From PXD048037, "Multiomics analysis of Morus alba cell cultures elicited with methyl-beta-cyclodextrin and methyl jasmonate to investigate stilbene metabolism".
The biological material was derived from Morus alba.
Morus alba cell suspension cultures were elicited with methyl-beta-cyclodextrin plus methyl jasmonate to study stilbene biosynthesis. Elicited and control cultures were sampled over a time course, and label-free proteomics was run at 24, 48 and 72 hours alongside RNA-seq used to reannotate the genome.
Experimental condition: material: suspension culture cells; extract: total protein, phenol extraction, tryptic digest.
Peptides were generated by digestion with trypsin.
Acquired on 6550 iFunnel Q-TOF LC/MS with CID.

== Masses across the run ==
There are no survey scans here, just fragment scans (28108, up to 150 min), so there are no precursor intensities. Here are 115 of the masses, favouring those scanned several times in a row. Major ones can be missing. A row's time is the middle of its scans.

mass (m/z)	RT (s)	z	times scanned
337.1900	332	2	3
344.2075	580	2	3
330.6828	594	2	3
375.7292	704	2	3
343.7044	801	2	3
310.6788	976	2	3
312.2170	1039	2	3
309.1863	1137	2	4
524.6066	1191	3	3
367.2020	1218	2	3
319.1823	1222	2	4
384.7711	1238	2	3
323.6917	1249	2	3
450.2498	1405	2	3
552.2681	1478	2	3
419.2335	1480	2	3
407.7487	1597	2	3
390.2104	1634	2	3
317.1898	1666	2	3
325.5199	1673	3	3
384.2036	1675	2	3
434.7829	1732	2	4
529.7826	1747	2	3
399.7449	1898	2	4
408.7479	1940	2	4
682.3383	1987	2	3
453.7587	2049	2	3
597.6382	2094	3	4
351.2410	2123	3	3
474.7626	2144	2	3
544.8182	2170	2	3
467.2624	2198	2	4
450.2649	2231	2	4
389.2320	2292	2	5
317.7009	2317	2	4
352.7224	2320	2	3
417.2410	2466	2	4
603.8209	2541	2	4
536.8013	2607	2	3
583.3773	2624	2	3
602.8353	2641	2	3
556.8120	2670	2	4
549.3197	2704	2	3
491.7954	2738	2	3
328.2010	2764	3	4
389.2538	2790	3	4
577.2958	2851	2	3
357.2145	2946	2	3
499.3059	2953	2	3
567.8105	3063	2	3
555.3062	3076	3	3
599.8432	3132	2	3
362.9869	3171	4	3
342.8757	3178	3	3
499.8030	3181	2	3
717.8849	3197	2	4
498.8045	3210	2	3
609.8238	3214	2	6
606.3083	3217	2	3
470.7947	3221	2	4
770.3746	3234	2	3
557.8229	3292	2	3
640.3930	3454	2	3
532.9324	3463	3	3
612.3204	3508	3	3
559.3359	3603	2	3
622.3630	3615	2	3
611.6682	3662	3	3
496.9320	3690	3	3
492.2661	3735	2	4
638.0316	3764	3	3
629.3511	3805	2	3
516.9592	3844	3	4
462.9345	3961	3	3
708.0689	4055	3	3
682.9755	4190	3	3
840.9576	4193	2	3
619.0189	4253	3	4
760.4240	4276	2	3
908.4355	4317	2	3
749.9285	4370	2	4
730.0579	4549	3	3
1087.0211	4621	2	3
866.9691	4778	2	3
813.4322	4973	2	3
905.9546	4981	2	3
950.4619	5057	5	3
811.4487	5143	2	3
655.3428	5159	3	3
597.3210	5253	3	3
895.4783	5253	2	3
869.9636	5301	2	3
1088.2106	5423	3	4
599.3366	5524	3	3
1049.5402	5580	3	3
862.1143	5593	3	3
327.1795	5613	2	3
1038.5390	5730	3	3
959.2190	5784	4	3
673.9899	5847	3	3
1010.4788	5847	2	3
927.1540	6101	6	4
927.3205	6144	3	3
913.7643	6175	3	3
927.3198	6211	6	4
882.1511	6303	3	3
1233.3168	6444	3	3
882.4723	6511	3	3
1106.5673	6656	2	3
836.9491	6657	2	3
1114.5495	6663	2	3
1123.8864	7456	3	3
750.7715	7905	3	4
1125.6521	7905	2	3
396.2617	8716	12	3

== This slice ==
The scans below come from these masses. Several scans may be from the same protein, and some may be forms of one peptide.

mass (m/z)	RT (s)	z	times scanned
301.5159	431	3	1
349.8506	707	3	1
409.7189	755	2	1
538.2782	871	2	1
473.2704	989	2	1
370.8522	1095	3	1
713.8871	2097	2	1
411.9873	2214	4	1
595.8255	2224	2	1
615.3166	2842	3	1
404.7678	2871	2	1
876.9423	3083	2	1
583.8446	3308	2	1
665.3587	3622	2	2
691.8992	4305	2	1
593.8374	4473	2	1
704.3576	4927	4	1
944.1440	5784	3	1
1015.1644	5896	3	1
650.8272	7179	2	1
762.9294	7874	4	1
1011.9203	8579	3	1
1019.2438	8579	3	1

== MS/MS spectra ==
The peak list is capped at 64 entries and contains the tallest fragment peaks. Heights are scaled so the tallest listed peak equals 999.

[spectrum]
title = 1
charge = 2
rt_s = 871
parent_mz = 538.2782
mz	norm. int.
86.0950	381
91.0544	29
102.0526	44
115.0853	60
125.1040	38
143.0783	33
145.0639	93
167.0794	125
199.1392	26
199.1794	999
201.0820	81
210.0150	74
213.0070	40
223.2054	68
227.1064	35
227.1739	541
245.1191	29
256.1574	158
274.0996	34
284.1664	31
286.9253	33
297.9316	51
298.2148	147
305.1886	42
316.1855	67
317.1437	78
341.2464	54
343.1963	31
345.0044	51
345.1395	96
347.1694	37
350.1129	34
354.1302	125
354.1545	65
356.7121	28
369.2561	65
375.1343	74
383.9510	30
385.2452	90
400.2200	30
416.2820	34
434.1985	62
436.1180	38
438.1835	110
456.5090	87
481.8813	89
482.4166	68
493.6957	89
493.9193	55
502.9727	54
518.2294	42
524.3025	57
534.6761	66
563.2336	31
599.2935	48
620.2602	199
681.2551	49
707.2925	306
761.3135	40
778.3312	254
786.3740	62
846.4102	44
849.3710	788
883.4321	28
Annotation:
347.1694 → y_3+
434.1985 → y_4+
563.2336 → y_5+
620.2602 → y_6+
707.2925 → y_7+
354.1545 → y_7++
778.3312 → y_8+
849.3710 → y_9+
227.1739 → b_2+
298.2148 → b_3+
369.2561 → b_4+
345.1395 → y_7-H2O++
761.3135 → y_8-NH3+
883.4321 → b_10-H2O+
199.1794 → a_2+
343.1963 → int. IAAS
86.0950 → imm(L/I)
Match: LIAASGESGDR
Match probability: 0.90
Alternative assignments: none in contention
Source protein: Proteasome subunit beta (L484_002590, W9SNM7, Morus notabilis)

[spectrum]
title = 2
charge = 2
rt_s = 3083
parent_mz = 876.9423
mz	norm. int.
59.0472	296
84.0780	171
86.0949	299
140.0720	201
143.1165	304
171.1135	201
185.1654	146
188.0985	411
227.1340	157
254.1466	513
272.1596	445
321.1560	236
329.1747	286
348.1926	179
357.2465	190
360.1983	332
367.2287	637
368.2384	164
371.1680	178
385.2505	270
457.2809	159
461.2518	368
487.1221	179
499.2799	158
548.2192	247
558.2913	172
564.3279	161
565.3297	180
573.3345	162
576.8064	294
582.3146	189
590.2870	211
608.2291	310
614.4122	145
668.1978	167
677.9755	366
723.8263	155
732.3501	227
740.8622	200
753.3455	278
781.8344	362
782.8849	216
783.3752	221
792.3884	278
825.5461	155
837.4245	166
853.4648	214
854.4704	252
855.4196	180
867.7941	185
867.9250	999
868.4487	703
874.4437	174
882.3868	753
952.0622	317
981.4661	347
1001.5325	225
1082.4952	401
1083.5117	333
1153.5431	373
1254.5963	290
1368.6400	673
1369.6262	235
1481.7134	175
Annotation:
360.1983 → y_3+
461.2518 → y_4+
590.2870 → y_5+
753.3455 → y_6+
882.3868 → y_7+
981.4661 → y_8+
1082.4952 → y_9+
1153.5431 → y_10+
1254.5963 → y_11+
1368.6400 → y_12+
1481.7134 → y_13+
171.1135 → b_2+
272.1596 → b_3+
385.2505 → b_4+
499.2799 → b_5+
732.3501 → y_13-H2O++
782.8849 → y_14-H2O++
783.3752 → y_14-NH3++
254.1466 → b_3-H2O+
367.2287 → b_4-H2O+
582.3146 → b_6-H2O+
853.4648 → b_9-H2O+
854.4704 → b_9-NH3+
143.1165 → a_2+
357.2465 → a_4+
867.9250 → parent-H2O++
86.0949 → imm(L/I)
Match: GITINTATVEYETANR
Match probability: 0.99
Alternative assignments: none in contention
Source protein: Elongation factor Tu (L484_001831, W9S434, Morus notabilis)

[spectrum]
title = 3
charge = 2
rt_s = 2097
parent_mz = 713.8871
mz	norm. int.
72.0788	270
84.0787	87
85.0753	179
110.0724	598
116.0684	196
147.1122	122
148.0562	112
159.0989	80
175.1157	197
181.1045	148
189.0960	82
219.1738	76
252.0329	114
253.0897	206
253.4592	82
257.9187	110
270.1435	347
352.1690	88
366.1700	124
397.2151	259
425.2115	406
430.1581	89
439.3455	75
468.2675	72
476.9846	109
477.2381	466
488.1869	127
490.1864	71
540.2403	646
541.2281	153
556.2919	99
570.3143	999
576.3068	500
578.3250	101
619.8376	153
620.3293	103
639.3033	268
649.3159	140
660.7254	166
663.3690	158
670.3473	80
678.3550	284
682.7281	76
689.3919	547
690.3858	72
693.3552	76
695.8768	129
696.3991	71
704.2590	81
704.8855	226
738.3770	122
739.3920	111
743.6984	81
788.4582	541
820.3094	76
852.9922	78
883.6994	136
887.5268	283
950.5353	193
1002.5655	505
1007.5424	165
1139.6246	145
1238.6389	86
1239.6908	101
Annotation:
175.1157 → y_1+
477.2381 → y_5+
576.3068 → y_6+
689.3919 → y_7+
788.4582 → y_8+
887.5268 → y_9+
1002.5655 → y_10+
1139.6246 → y_11+
570.3143 → y_11++
619.8376 → y_12++
425.2115 → b_4+
540.2403 → b_5+
639.3033 → b_6+
738.3770 → b_7+
950.5353 → b_9+
1007.5424 → b_10+
270.1435 → b_3-H2O+
397.2151 → a_4+
704.8855 → parent-H2O++
253.0897 → int. HD
72.0788 → imm(V)
110.0724 → imm(H)
Match: STVHDVVLVGGSTR
Match probability: 0.99
Alternative assignments: none in contention
Source protein: a variant or close relative of Heat shock 70 kDa protein 4 (L484_026318, W9R8D4, Morus notabilis)

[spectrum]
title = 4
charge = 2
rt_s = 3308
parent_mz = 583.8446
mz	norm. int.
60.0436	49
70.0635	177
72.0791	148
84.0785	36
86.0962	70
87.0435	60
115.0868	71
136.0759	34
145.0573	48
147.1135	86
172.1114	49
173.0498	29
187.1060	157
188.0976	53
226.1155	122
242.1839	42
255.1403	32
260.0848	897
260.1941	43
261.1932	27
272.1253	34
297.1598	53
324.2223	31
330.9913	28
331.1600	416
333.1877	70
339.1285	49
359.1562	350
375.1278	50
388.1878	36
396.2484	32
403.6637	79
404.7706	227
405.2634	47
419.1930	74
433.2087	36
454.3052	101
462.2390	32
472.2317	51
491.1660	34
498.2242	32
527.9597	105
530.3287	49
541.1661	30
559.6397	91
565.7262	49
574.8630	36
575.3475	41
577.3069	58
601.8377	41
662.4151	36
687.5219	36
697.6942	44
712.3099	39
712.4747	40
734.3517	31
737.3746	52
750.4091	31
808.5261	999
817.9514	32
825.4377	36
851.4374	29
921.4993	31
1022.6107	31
Annotation:
147.1135 → y_1+
260.1941 → y_2+
808.5261 → y_7+
404.7706 → y_7++
454.3052 → y_8++
1022.6107 → y_9+
260.0848 → b_3+
359.1562 → b_4+
242.1839 → y_2-H2O+
396.2484 → y_7-NH3++
60.0436 → a_1+
331.1600 → a_4+
272.1253 → int. GDV
70.0635 → imm(P)
72.0791 → imm(V)
86.0962 → imm(L/I)
Match: SGDVPQPLLLK
Match probability: 0.95
Alternative assignments: none in contention
Source protein: Pyruvate kinase (L484_023313, W9RWF7, Morus notabilis)

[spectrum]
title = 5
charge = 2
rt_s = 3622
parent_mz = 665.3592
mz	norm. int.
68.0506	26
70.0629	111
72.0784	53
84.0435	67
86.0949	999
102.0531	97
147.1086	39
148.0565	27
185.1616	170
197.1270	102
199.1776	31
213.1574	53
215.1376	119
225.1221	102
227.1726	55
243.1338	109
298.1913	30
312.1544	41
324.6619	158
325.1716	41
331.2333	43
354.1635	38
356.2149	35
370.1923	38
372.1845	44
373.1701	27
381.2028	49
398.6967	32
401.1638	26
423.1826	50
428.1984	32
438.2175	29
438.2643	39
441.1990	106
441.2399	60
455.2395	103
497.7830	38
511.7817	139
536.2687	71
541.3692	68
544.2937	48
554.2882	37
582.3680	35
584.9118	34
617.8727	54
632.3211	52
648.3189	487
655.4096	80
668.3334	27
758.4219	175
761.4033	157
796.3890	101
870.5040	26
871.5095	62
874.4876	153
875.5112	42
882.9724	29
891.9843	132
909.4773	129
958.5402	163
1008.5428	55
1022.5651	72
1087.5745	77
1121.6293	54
Annotation:
331.2333 → y_3+
541.3692 → y_5+
655.4096 → y_6+
758.4219 → y_7+
871.5095 → y_8+
958.5402 → y_9+
1087.5745 → y_10+
544.2937 → y_10++
243.1338 → b_2+
225.1221 → b_2-H2O+
354.1635 → b_3-H2O+
441.1990 → b_4-H2O+
102.0531 → a_1+
215.1376 → a_2+
428.1984 → int. ICNP
70.0629 → imm(P)
84.0435 → imm(E-H2O)
86.0949 → imm(L/I)
Match: ELESICNPIIAK
Match probability: 0.99
Alternative assignments: none in contention
Source protein: a variant or close relative of Heat shock 70 kDa protein 4 (L484_026318, W9R8D4, Morus notabilis)

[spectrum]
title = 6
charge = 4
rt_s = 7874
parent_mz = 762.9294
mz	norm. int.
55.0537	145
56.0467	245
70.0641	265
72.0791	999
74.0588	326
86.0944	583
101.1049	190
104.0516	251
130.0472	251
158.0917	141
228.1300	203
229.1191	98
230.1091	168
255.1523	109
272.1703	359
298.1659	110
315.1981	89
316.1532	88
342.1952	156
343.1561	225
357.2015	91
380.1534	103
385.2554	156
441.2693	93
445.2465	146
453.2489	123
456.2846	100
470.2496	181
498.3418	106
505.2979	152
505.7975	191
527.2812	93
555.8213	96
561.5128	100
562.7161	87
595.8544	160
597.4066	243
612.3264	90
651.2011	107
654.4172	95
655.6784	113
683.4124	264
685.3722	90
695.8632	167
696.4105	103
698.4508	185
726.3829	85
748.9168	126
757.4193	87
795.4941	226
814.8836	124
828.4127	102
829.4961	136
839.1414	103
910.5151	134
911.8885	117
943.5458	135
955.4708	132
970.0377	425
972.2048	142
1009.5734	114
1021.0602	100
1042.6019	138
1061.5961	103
Annotation:
272.1703 → y_2+
385.2554 → y_3+
498.3418 → y_4+
597.4066 → y_5+
698.4508 → y_6+
829.4961 → y_7+
1042.6019 → y_10+
757.4193 → y_15++
970.0377 → y_19++
228.1300 → b_2+
343.1561 → b_3+
795.4941 → b_7+
910.5151 → b_8+
1009.5734 → b_9+
158.0917 → y_1-NH3+
748.9168 → y_15-NH3++
1061.5961 → y_21-NH3++
229.1191 → int. DL
441.2693 → int. LLDV
445.2465 → int. MTVL
70.0641 → imm(P)
72.0791 → imm(V)
74.0588 → imm(T)
86.0944 → imm(L/I)
104.0516 → imm(M)
Match: VQDLLLLDVTPLSQGLETAGGVMTVLIPR
Match probability: 0.99
Alternative assignments: none in contention
Source protein: a variant or close relative of Heat shock 70 kDa protein 4 (L484_026318, W9R8D4, Morus notabilis)

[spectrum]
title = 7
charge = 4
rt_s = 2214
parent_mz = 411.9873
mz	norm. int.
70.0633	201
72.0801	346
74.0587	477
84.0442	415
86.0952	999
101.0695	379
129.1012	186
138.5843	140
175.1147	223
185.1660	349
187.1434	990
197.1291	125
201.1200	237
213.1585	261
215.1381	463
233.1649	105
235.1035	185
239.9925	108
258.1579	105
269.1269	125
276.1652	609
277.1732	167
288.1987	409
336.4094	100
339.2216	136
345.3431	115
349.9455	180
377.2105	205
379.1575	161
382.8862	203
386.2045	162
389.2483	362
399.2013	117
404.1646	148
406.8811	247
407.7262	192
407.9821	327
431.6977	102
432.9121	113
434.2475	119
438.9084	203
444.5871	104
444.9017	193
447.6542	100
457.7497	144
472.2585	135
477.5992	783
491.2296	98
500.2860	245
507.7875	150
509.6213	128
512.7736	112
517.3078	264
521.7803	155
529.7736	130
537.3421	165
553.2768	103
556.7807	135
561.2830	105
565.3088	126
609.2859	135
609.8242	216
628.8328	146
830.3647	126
Annotation:
276.1652 → y_2+
138.5843 → y_2++
389.2483 → y_3+
517.3078 → y_4+
553.2768 → y_9++
609.8242 → y_10++
406.8811 → y_10+++
477.5992 → y_12+++
215.1381 → b_2+
339.2216 → b_6++
500.2860 → b_9++
628.8328 → b_11++
258.1579 → y_2-H2O+
197.1291 → b_2-H2O+
74.0587 → a_1+
187.1434 → a_2+
407.7262 → parent-NH3++++
185.1660 → int. LV-CO
213.1585 → int. LV
72.0801 → imm(V)
84.0442 → imm(E-H2O)
86.0952 → imm(L/I)
101.0695 → imm(Q)
Match: TLVLLHHQGEQITR
Match probability: 0.99
Alternative assignments: none in contention
Source protein: SNAP25-like protein (L484_015252, W9RUV3, Morus notabilis)

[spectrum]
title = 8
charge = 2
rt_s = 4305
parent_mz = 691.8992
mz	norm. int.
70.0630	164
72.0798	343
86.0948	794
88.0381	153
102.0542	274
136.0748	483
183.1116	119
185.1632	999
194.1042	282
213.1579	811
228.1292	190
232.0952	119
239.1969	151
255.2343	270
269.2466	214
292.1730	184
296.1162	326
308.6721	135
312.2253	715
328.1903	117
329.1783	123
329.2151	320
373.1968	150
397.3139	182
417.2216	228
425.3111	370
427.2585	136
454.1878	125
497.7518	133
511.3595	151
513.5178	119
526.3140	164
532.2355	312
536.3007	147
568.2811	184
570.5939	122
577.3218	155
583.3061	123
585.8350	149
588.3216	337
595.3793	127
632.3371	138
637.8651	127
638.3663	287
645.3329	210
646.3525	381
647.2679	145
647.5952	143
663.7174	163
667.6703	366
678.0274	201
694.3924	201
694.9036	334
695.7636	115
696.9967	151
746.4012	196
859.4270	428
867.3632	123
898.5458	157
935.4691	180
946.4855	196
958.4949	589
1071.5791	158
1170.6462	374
Annotation:
417.2216 → y_3+
645.3329 → y_5+
859.4270 → y_7+
958.4949 → y_8+
1071.5791 → y_9+
536.3007 → y_9++
1170.6462 → y_10+
585.8350 → y_10++
213.1579 → b_2+
312.2253 → b_3+
425.3111 → b_4+
577.3218 → y_10-NH3++
185.1632 → a_2+
397.3139 → a_4+
427.2585 → int. VIVD
72.0798 → imm(V)
86.0948 → imm(L/I)
88.0381 → imm(D)
Match: LVVIVDVIDQNR
Match probability: 0.90
Alternative assignments: none in contention
Source protein: 60S ribosomal protein L14-2 (L484_005925, W9RES9, Morus notabilis)

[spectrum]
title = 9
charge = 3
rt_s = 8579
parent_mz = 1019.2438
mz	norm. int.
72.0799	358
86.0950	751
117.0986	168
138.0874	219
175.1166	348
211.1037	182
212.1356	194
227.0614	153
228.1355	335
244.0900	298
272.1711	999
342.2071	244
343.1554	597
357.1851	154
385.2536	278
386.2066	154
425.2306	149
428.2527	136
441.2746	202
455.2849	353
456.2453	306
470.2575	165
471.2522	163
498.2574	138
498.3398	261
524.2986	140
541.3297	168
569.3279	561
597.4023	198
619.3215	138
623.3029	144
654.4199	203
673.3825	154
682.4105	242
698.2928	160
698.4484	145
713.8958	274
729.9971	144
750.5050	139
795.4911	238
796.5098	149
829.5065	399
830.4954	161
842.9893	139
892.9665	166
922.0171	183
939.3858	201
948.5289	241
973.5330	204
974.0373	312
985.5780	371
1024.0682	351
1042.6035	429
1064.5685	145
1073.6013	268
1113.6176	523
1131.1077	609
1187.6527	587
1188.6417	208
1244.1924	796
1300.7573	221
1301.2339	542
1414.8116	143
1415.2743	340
Annotation:
175.1166 → y_1+
272.1711 → y_2+
385.2536 → y_3+
498.3398 → y_4+
597.4023 → y_5+
698.4484 → y_6+
829.5065 → y_7+
985.5780 → y_9+
1042.6035 → y_10+
973.5330 → y_19++
1024.0682 → y_20++
1073.6013 → y_21++
1131.1077 → y_22++
1187.6527 → y_23++
1244.1924 → y_24++
1300.7573 → y_25++
1414.8116 → y_27++
228.1355 → b_2+
343.1554 → b_3+
456.2453 → b_4+
569.3279 → b_5+
682.4105 → b_6+
795.4911 → b_7+
211.1037 → b_2-NH3+
541.3297 → a_5+
654.4199 → a_6+
244.0900 → int. QD
455.2849 → int. DLLL
470.2575 → int. QDLL
72.0799 → imm(V)
86.0950 → imm(L/I)
974.0373 → y_19++ isotope
Match: VQDLLLLDVTPLSLGIETAGGVMTVLIPR with a sodium ion in place of a proton (+21.982 Da) (unlocalised)
Match probability: 0.45
Alternative assignments: VQDLLLLDVTPLSLGLETAGGVMTVLIPR, carrying a sodium ion in place of a proton (+21.982 Da) at an undetermined site (0.45)
Source protein: Heat shock 70 kDa protein 4 (L484_026318, W9R8D4, Morus notabilis)

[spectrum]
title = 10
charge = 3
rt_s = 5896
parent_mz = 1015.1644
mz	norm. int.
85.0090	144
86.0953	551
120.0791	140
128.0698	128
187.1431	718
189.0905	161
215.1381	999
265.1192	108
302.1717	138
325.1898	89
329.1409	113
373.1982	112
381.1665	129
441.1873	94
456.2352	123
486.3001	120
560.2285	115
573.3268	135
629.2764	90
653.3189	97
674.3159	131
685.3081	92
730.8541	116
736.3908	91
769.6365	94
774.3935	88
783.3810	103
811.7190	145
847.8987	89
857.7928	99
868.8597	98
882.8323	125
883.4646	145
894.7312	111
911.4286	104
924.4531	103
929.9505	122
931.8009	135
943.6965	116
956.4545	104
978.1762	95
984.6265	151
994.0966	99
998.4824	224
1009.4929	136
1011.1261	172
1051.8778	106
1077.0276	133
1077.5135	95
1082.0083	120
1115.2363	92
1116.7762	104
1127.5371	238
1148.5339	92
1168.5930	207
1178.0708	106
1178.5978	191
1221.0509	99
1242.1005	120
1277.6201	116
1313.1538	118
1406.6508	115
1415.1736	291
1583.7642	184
Annotation:
486.3001 → y_4+
573.3268 → y_5+
736.3908 → y_6+
883.4646 → y_7+
998.4824 → y_8+
1168.5930 → y_10+
730.8541 → y_12++
1077.0276 → y_18++
1127.5371 → y_19++
1178.0708 → y_20++
1242.1005 → y_21++
1277.6201 → y_22++
1415.1736 → y_25++
215.1381 → b_2+
302.1717 → b_3+
1583.7642 → b_15+
1406.6508 → y_25-NH3++
187.1431 → a_2+
1009.4929 → parent-NH3+++
86.0953 → imm(L/I)
120.0791 → imm(F)
Match: TLSSTAQTTIEIDSLYEGIDFYSPITR + a sodium ion in place of a proton (+21.982 Da) (site open)
Match probability: 0.90
Alternative assignments: none in contention
Source protein: Heat shock 70 kDa protein 4 (L484_026318, W9R8D4, Morus notabilis)

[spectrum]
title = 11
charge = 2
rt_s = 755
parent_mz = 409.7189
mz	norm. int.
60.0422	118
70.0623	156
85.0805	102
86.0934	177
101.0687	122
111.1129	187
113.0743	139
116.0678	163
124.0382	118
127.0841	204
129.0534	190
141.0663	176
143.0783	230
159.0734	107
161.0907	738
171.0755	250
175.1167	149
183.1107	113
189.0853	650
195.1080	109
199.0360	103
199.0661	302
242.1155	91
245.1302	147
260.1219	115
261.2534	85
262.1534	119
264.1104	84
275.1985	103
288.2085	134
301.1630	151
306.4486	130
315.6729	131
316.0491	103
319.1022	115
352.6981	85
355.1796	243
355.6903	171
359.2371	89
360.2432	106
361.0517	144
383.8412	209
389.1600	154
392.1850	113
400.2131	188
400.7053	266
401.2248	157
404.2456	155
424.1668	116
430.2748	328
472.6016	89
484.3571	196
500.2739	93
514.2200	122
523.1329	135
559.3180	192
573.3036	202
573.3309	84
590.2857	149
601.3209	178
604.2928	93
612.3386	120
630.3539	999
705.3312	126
Annotation:
175.1167 → y_1+
359.2371 → y_3+
430.2748 → y_4+
559.3180 → y_5+
630.3539 → y_6+
189.0853 → b_2+
260.1219 → b_3+
389.1600 → b_4+
612.3386 → y_6-H2O+
171.0755 → b_2-H2O+
242.1155 → b_3-H2O+
161.0907 → a_2+
400.7053 → parent-H2O++
86.0934 → imm(L/I)
Match: STAEAALR
Match probability: 0.90
Alternative assignments: none in contention
Source protein: Macro domain-containing protein (L484_003426, W9S9J7, Morus notabilis)

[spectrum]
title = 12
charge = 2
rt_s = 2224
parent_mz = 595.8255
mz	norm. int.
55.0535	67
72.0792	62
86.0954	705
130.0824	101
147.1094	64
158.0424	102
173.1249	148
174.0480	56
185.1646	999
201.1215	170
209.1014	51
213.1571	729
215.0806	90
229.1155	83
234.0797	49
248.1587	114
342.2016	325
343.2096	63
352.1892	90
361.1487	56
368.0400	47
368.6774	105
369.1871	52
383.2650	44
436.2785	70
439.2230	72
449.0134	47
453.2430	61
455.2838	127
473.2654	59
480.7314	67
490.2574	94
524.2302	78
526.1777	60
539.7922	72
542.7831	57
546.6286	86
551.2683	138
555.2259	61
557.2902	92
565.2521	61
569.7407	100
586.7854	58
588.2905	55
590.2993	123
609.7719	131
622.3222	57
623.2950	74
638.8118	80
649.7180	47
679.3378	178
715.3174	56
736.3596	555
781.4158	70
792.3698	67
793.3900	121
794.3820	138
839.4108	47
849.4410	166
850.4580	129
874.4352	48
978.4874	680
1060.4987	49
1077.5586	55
Annotation:
248.1587 → y_2+
622.3222 → y_5+
679.3378 → y_6+
736.3596 → y_7+
849.4410 → y_8+
978.4874 → y_9+
1077.5586 → y_10+
213.1571 → b_2+
342.2016 → b_3+
455.2838 → b_4+
185.1646 → a_2+
201.1215 → int. VE-CO
229.1155 → int. VE
72.0792 → imm(V)
86.0954 → imm(L/I)
Match: IVELGGPNYTK
Match probability: 0.99
Alternative assignments: none in contention
Source protein: Pre-mRNA-splicing factor ISY1-like protein (L484_022747, W9SMM7, Morus notabilis)

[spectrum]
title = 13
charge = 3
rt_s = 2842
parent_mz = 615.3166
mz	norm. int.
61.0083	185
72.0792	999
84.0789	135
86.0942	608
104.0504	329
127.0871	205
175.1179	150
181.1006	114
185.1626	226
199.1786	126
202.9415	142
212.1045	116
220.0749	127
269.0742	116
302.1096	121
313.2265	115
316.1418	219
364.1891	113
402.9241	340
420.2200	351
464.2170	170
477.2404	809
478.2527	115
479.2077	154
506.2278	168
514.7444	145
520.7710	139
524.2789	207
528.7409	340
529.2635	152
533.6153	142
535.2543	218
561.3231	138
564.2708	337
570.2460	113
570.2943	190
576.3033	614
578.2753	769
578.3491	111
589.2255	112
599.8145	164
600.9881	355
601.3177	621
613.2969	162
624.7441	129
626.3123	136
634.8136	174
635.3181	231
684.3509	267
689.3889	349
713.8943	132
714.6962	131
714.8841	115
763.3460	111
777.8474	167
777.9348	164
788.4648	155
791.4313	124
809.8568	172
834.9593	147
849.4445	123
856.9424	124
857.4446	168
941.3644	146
Relative to scan 3, the neutral mass is about 417.17 Da heavier. The peaks in common include scan 3's y_1+, y_5+, y_6+, y_7+ and y_8+.
Annotation:
175.1179 → y_1+
420.2200 → y_4+
477.2404 → y_5+
576.3033 → y_6+
689.3889 → y_7+
788.4648 → y_8+
713.8943 → y_14++
777.9348 → y_15++
479.2077 → b_8++
528.7409 → b_9++
578.2753 → b_10++
634.8136 → b_11++
684.3509 → b_12++
589.2255 → b_5-NH3+
626.3123 → b_11-NH3++
72.0792 → imm(V)
86.0942 → imm(L/I)
104.0504 → imm(M)
635.3181 → b_11++ isotope
Match: [+43.0058]-MDKSTVHDVVLVGGSTR
Match probability: 0.70
Alternative assignments: MDK[+43.0058]STVHDVVLVGGSTR (0.05)
Source protein: a variant or close relative of Heat shock 70 kDa protein 4 (L484_026318, W9R8D4, Morus notabilis), if the peptide is right

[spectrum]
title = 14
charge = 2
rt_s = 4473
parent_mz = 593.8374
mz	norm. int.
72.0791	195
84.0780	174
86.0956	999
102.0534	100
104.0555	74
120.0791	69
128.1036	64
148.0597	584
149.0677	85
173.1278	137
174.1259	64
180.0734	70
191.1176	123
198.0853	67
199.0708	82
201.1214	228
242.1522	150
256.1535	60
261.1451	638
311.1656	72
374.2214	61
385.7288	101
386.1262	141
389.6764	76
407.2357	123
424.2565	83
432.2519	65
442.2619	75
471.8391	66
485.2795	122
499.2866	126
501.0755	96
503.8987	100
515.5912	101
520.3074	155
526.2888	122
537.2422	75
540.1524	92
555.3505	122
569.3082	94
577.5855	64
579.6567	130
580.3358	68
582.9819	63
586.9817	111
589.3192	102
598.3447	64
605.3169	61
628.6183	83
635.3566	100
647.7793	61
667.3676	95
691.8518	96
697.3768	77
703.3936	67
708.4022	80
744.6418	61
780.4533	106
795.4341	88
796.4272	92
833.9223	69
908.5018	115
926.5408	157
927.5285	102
Annotation:
148.0597 → y_1+
261.1451 → y_2+
374.2214 → y_3+
589.3192 → y_5+
201.1214 → b_2+
485.2795 → b_6+
598.3447 → b_7+
926.5408 → b_10+
311.1656 → b_4-H2O+
580.3358 → b_7-H2O+
708.4022 → b_8-H2O+
795.4341 → b_9-H2O+
796.4272 → b_9-NH3+
173.1278 → a_2+
442.2619 → int. IQSI
72.0791 → imm(V)
86.0956 → imm(L/I)
102.0534 → imm(E)
Match: TVGAGVIQSIIE
Match probability: 0.99
Alternative assignments: none in contention
Source protein: Elongation factor Tu (L484_001831, W9S434, Morus notabilis)

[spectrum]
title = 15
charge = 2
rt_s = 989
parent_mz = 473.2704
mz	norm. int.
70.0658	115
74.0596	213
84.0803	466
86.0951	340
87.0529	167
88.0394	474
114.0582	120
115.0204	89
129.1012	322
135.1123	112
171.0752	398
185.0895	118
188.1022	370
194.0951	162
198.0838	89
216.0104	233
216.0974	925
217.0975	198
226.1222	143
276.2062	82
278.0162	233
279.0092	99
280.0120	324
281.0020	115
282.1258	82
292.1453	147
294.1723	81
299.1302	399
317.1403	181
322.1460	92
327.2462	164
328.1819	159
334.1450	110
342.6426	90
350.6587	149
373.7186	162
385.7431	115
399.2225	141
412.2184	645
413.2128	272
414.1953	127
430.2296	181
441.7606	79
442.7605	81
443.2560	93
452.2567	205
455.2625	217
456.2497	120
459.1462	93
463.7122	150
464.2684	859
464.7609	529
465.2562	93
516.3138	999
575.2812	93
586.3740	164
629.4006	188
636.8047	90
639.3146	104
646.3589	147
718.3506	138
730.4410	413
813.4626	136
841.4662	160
Annotation: none
Match: unassigned

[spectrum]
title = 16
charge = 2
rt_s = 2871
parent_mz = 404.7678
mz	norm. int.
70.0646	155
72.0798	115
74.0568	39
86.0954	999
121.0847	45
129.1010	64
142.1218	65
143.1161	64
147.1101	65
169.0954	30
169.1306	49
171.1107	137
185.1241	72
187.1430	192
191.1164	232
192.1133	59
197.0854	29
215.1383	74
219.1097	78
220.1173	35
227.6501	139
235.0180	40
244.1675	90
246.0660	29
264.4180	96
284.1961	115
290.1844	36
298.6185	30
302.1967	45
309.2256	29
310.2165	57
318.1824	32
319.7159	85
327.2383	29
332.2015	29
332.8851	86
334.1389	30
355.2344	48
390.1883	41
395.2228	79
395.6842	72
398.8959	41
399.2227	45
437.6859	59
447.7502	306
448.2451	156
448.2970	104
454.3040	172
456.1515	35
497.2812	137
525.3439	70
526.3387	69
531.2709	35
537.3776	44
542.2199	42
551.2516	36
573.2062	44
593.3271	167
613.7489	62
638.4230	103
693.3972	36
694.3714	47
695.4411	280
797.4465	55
Annotation:
147.1101 → y_1+
244.1675 → y_2+
454.3040 → y_4+
525.3439 → y_5+
638.4230 → y_6+
319.7159 → y_6++
695.4411 → y_7+
171.1107 → b_2+
284.1961 → b_3+
355.2344 → b_4+
129.1010 → y_1-H2O+
143.1161 → a_2+
327.2383 → a_4+
70.0646 → imm(P)
86.0954 → imm(L/I)
Match: LGLAPLPK
Match probability: 0.98
Alternative assignments: none in contention
Source protein: SNAP25-like protein (L484_015252, W9RUV3, Morus notabilis)

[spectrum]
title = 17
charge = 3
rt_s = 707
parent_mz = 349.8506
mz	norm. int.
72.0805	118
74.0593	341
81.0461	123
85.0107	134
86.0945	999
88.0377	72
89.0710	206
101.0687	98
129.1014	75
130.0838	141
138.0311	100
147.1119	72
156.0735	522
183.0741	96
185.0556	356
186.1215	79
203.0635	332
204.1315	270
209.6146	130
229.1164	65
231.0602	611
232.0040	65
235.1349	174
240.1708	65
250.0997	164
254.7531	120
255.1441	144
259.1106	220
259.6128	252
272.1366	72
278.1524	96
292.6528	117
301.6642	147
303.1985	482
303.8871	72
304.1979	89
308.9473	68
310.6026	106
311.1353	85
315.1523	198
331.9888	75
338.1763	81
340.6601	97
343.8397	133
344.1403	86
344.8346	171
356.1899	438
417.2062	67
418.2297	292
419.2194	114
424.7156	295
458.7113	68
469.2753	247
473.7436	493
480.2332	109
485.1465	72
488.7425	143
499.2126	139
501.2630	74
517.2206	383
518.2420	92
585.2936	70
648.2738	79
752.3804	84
Annotation:
147.1119 → y_1+
74.0593 → y_1++
204.1315 → y_2+
303.1985 → y_3+
418.2297 → y_4+
209.6146 → y_4++
473.7436 → y_9++
517.2206 → b_5+
259.1106 → b_5++
129.1014 → y_1-H2O+
130.0838 → y_1-NH3+
186.1215 → y_2-H2O+
315.1523 → y_6-NH3++
499.2126 → b_5-H2O+
343.8397 → parent-H2O+++
344.1403 → int. DDI
72.0805 → imm(V)
86.0945 → imm(L/I)
88.0377 → imm(D)
Match: TGKDDIDVGK
Match probability: 0.99
Alternative assignments: none in contention
Source protein: Peptidase C14 caspase domain-containing protein (L484_019225, W9QR00, Morus notabilis)

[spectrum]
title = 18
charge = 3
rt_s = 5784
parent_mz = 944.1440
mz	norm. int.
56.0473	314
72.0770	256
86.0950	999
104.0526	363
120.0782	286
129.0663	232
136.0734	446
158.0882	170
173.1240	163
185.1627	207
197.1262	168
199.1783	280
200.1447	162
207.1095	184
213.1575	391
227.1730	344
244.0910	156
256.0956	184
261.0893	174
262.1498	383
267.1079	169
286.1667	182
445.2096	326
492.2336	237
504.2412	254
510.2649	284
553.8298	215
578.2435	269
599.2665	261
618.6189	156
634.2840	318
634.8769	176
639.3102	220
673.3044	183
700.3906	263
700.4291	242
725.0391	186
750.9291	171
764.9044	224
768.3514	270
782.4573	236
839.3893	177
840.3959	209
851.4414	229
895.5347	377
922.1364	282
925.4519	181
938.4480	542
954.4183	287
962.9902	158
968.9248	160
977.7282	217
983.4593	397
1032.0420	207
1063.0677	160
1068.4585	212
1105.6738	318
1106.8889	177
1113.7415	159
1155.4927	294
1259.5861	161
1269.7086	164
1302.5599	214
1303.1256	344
Annotation:
262.1498 → y_2+
510.2649 → y_4+
639.3102 → y_5+
768.3514 → y_6+
839.3893 → y_7+
954.4183 → y_8+
1068.4585 → y_9+
1155.4927 → y_10+
578.2435 → y_10++
1302.5599 → y_11+
213.1575 → b_2+
782.4573 → b_7+
895.5347 → b_8+
1105.6738 → b_10+
634.8769 → b_11++
700.3906 → b_12++
764.9044 → b_13++
185.1627 → a_2+
938.4480 → parent-NH3+++
261.0893 → int. ME
86.0950 → imm(L/I)
104.0526 → imm(M)
120.0782 → imm(F)
136.0734 → imm(Y)
Match: LVLYHGVLPIYMEFSNDAEETFSR
Match probability: 0.90
Alternative assignments: none in contention
Source protein: Pyruvate kinase (L484_023313, W9RWF7, Morus notabilis)

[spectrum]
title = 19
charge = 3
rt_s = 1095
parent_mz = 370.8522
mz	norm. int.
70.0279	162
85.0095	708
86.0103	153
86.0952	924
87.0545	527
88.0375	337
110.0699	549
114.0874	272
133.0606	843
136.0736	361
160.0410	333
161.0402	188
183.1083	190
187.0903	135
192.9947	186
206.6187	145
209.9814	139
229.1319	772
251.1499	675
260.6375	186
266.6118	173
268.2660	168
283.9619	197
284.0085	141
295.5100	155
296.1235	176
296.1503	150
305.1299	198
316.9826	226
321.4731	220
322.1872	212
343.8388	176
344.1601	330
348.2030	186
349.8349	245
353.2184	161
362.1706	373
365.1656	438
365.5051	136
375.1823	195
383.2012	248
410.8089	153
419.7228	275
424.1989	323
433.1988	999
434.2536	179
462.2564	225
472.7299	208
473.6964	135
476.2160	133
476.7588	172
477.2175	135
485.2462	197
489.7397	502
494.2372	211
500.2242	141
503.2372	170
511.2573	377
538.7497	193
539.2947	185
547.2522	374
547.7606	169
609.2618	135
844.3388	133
Annotation:
133.0606 → y_1+
383.2012 → y_3+
511.2573 → y_4+
251.1499 → b_2+
322.1872 → b_3+
485.2462 → b_4+
433.1988 → b_7++
489.7397 → b_8++
494.2372 → y_4-NH3+
609.2618 → y_5-NH3+
305.1299 → y_5-NH3++
424.1989 → b_7-H2O++
365.1656 → parent-NH3+++
86.0952 → imm(L/I)
87.0545 → imm(N)
88.0375 → imm(D)
110.0699 → imm(H)
136.0736 → imm(Y)
Match: LHAYDQHLN
Match probability: 0.90
Alternative assignments: none in contention
Source protein: Sm domain-containing protein (L484_016776, W9S4C7, Morus notabilis)

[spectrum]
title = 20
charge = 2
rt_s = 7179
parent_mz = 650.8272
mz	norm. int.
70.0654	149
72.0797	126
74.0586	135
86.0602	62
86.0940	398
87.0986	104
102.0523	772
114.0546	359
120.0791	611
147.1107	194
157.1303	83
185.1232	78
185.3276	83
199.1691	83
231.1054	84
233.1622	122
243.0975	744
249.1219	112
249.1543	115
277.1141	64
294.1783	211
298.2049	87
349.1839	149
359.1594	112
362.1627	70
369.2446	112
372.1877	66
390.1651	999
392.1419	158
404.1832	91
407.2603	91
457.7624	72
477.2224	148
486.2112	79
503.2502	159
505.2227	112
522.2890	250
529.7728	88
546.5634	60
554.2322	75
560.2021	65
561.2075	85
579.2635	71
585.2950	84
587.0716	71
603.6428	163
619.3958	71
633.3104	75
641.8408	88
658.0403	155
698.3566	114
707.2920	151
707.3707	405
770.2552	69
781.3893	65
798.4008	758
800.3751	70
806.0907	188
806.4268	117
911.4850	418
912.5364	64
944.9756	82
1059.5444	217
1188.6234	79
Annotation:
147.1107 → y_1+
294.1783 → y_2+
407.2603 → y_3+
522.2890 → y_4+
798.4008 → y_6+
911.4850 → y_7+
529.7728 → y_8++
114.0546 → b_1+
243.0975 → b_2+
390.1651 → b_3+
503.2502 → b_4+
781.3893 → y_6-NH3+
585.2950 → y_9-H2O++
86.0602 → a_1+
392.1419 → int. FED
86.0940 → imm(L/I)
120.0791 → imm(F)
Match: [+42.0106]-AEFLFEDIFK
Match probability: 0.99
Alternative assignments: none in contention
Source protein: DNA-directed RNA polymerases I, II, and III subunit RPABC3 (L484_007786, W9RPZ0, Morus notabilis)

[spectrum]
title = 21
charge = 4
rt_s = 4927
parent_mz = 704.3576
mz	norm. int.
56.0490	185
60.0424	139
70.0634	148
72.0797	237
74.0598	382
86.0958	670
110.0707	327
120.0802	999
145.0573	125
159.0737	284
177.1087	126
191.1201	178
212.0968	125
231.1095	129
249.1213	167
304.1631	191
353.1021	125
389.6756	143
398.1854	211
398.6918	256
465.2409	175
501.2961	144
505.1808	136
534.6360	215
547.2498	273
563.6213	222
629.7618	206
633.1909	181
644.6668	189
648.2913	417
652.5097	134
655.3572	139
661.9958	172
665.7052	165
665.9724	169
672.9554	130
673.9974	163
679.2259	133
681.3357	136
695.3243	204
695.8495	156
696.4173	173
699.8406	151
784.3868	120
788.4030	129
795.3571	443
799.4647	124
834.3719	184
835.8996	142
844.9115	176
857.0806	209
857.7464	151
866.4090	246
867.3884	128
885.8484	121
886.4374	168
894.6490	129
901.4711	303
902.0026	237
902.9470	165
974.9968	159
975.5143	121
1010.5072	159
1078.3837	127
Annotation:
304.1631 → y_2+
648.2913 → y_5+
795.3571 → y_6+
398.1854 → y_6++
866.4090 → y_7+
681.3357 → y_17+++
159.0737 → b_2+
547.2498 → b_6+
844.9115 → b_16++
563.6213 → b_16+++
901.4711 → b_17++
974.9968 → b_18++
1010.5072 → b_19++
389.6756 → y_6-NH3++
74.0598 → a_1+
699.8406 → parent-H2O++++
231.1095 → int. FT-H2O
249.1213 → int. FT
70.0634 → imm(P)
72.0797 → imm(V)
86.0958 → imm(L/I)
110.0707 → imm(H)
120.0802 → imm(F)
Match: TGSMAVLLSHYRPSSTIFAFTNEER
Match probability: 0.90
Alternative assignments: none in contention
Source protein: Pyruvate kinase (L484_023313, W9RWF7, Morus notabilis)

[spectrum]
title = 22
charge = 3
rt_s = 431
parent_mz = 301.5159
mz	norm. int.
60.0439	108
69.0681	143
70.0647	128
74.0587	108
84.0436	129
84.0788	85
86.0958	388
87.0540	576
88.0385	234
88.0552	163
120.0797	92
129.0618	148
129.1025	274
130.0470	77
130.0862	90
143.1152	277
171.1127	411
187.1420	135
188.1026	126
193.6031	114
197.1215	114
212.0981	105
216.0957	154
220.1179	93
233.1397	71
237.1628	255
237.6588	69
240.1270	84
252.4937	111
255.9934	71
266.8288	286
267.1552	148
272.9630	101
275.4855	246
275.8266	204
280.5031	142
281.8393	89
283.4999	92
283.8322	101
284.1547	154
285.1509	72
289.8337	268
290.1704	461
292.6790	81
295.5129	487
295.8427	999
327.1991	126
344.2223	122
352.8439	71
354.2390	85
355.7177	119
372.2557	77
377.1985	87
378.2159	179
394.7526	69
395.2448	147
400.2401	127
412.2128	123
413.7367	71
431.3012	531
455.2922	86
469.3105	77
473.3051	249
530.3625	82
Annotation:
74.0587 → y_1++
473.3051 → y_4+
344.2223 → y_6++
394.7526 → y_7++
216.0957 → b_2+
129.1025 → y_1-H2O+
130.0862 → y_1-NH3+
455.2922 → y_4-H2O+
412.2128 → b_4-H2O+
87.0540 → a_1+
188.1026 → a_2+
295.5129 → parent-H2O+++
295.8427 → parent-NH3+++
327.1991 → int. PTK
70.0647 → imm(P)
84.0788 → imm(K-NH3)
86.0958 → imm(L/I)
Match: NTTIPTKK
Match probability: 0.90
Alternative assignments: none in contention
Source protein: Heat shock 70 kDa protein 4 (L484_026318, W9R8D4, Morus notabilis)

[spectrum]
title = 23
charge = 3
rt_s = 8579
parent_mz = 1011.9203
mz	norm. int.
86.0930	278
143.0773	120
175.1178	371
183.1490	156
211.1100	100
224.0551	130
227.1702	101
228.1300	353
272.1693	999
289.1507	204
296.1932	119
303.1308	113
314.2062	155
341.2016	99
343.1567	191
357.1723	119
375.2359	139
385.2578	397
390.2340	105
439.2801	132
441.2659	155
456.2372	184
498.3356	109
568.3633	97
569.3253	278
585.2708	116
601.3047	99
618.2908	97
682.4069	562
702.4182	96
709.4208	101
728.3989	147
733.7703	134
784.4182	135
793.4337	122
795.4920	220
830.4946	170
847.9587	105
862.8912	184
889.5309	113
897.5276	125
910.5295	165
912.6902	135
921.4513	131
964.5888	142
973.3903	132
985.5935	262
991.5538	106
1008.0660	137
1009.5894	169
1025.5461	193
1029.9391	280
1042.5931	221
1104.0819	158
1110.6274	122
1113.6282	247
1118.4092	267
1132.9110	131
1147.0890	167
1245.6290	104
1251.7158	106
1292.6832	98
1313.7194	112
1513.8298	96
Annotation:
175.1178 → y_1+
272.1693 → y_2+
385.2578 → y_3+
498.3356 → y_4+
985.5935 → y_9+
1042.5931 → y_10+
1113.6282 → y_11+
1513.8298 → y_15+
228.1300 → b_2+
343.1567 → b_3+
456.2372 → b_4+
569.3253 → b_5+
682.4069 → b_6+
795.4920 → b_7+
910.5295 → b_8+
1009.5894 → b_9+
1110.6274 → b_10+
211.1100 → b_2-NH3+
296.1932 → int. LSL-H2O
314.2062 → int. LSL
357.1723 → int. QDL
441.2659 → int. LLDV
86.0930 → imm(L/I)
Match: VQDLLLLDVTPLSLGIETAGGVMTVLIPR
Match probability: 0.50
Alternative assignments: VQDLLLLDVTPLSLGLETAGGVMTVLIPR (0.50)
Source protein: Heat shock 70 kDa protein 4 (L484_026318, W9R8D4, Morus notabilis)

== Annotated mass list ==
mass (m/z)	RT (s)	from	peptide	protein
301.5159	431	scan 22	NTTIPTKK	Heat shock 70 kDa protein 4 (W9R8D4)
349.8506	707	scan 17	TGKDDIDVGK	Peptidase C14 caspase domain-containing protein (W9QR00)
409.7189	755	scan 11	STAEAALR	Macro domain-containing protein (W9S9J7)
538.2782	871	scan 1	LIAASGESGDR	Proteasome subunit beta (W9SNM7)
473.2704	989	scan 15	unknown	-
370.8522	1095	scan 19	LHAYDQHLN	Sm domain-containing protein (W9S4C7)
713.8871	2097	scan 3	STVHDVVLVGGSTR	a variant or close relative of Heat shock 70 kDa protein 4 (W9R8D4)
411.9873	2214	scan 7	TLVLLHHQGEQITR	SNAP25-like protein (W9RUV3)
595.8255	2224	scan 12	IVELGGPNYTK	Pre-mRNA-splicing factor ISY1-like protein (W9SMM7)
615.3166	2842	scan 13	[+43.0058]-MDKSTVHDVVLVGGSTR (uncertain)	a variant or close relative of Heat shock 70 kDa protein 4 (W9R8D4), if the peptide is right
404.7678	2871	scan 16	LGLAPLPK	SNAP25-like protein (W9RUV3)
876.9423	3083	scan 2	GITINTATVEYETANR	Elongation factor Tu (W9S434)
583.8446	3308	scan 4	SGDVPQPLLLK	Pyruvate kinase (W9RWF7)
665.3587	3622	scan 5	ELESICNPIIAK	a variant or close relative of Heat shock 70 kDa protein 4 (W9R8D4)
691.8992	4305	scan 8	LVVIVDVIDQNR	60S ribosomal protein L14-2 (W9RES9)
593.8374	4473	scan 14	TVGAGVIQSIIE	Elongation factor Tu (W9S434)
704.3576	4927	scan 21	TGSMAVLLSHYRPSSTIFAFTNEER	Pyruvate kinase (W9RWF7)
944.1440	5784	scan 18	LVLYHGVLPIYMEFSNDAEETFSR	Pyruvate kinase (W9RWF7)
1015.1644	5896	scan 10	TLSSTAQTTIEIDSLYEGIDFYSPITR and a sodium ion in place of a proton (+21.982 Da), position not fixed by the fragments	Heat shock 70 kDa protein 4 (W9R8D4)
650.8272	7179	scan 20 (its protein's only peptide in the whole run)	[+42.0106]-AEFLFEDIFK	DNA-directed RNA polymerases I, II, and III subunit RPABC3 (W9RPZ0) (rests on one peptide)
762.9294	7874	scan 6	VQDLLLLDVTPLSQGLETAGGVMTVLIPR	a variant or close relative of Heat shock 70 kDa protein 4 (W9R8D4)
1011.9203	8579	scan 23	VQDLLLLDVTPLSLGIETAGGVMTVLIPR (I or L uncertain)	Heat shock 70 kDa protein 4 (W9R8D4)
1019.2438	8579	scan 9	VQDLLLLDVTPLSLGIETAGGVMTVLIPR with a sodium ion in place of a proton (+21.982 Da) (unlocalised) (I or L uncertain)	Heat shock 70 kDa protein 4 (W9R8D4)

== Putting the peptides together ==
- Scans 2 and 14: 2 peptides of Elongation factor Tu (L484_001831, W9S434, Morus notabilis). These scans cover residues 132-147 and 470-481 of its 481 residues.
- Scans 3, 5, 6, 9, 10, 22 and 23: 6 peptides of Heat shock 70 kDa protein 4 (L484_026318, W9R8D4, Morus notabilis) or of its close relatives. Scan 13 may belong here too.
- Scans 4, 18 and 21: 3 peptides of Pyruvate kinase (L484_023313, W9RWF7, Morus notabilis). These scans cover residues 176-186, 479-503 and 508-531 of its 608 residues.
- Scans 7 and 16: 2 peptides of SNAP25-like protein (L484_015252, W9RUV3, Morus notabilis). These scans cover residues 140-153 and 214-221 of its 306 residues.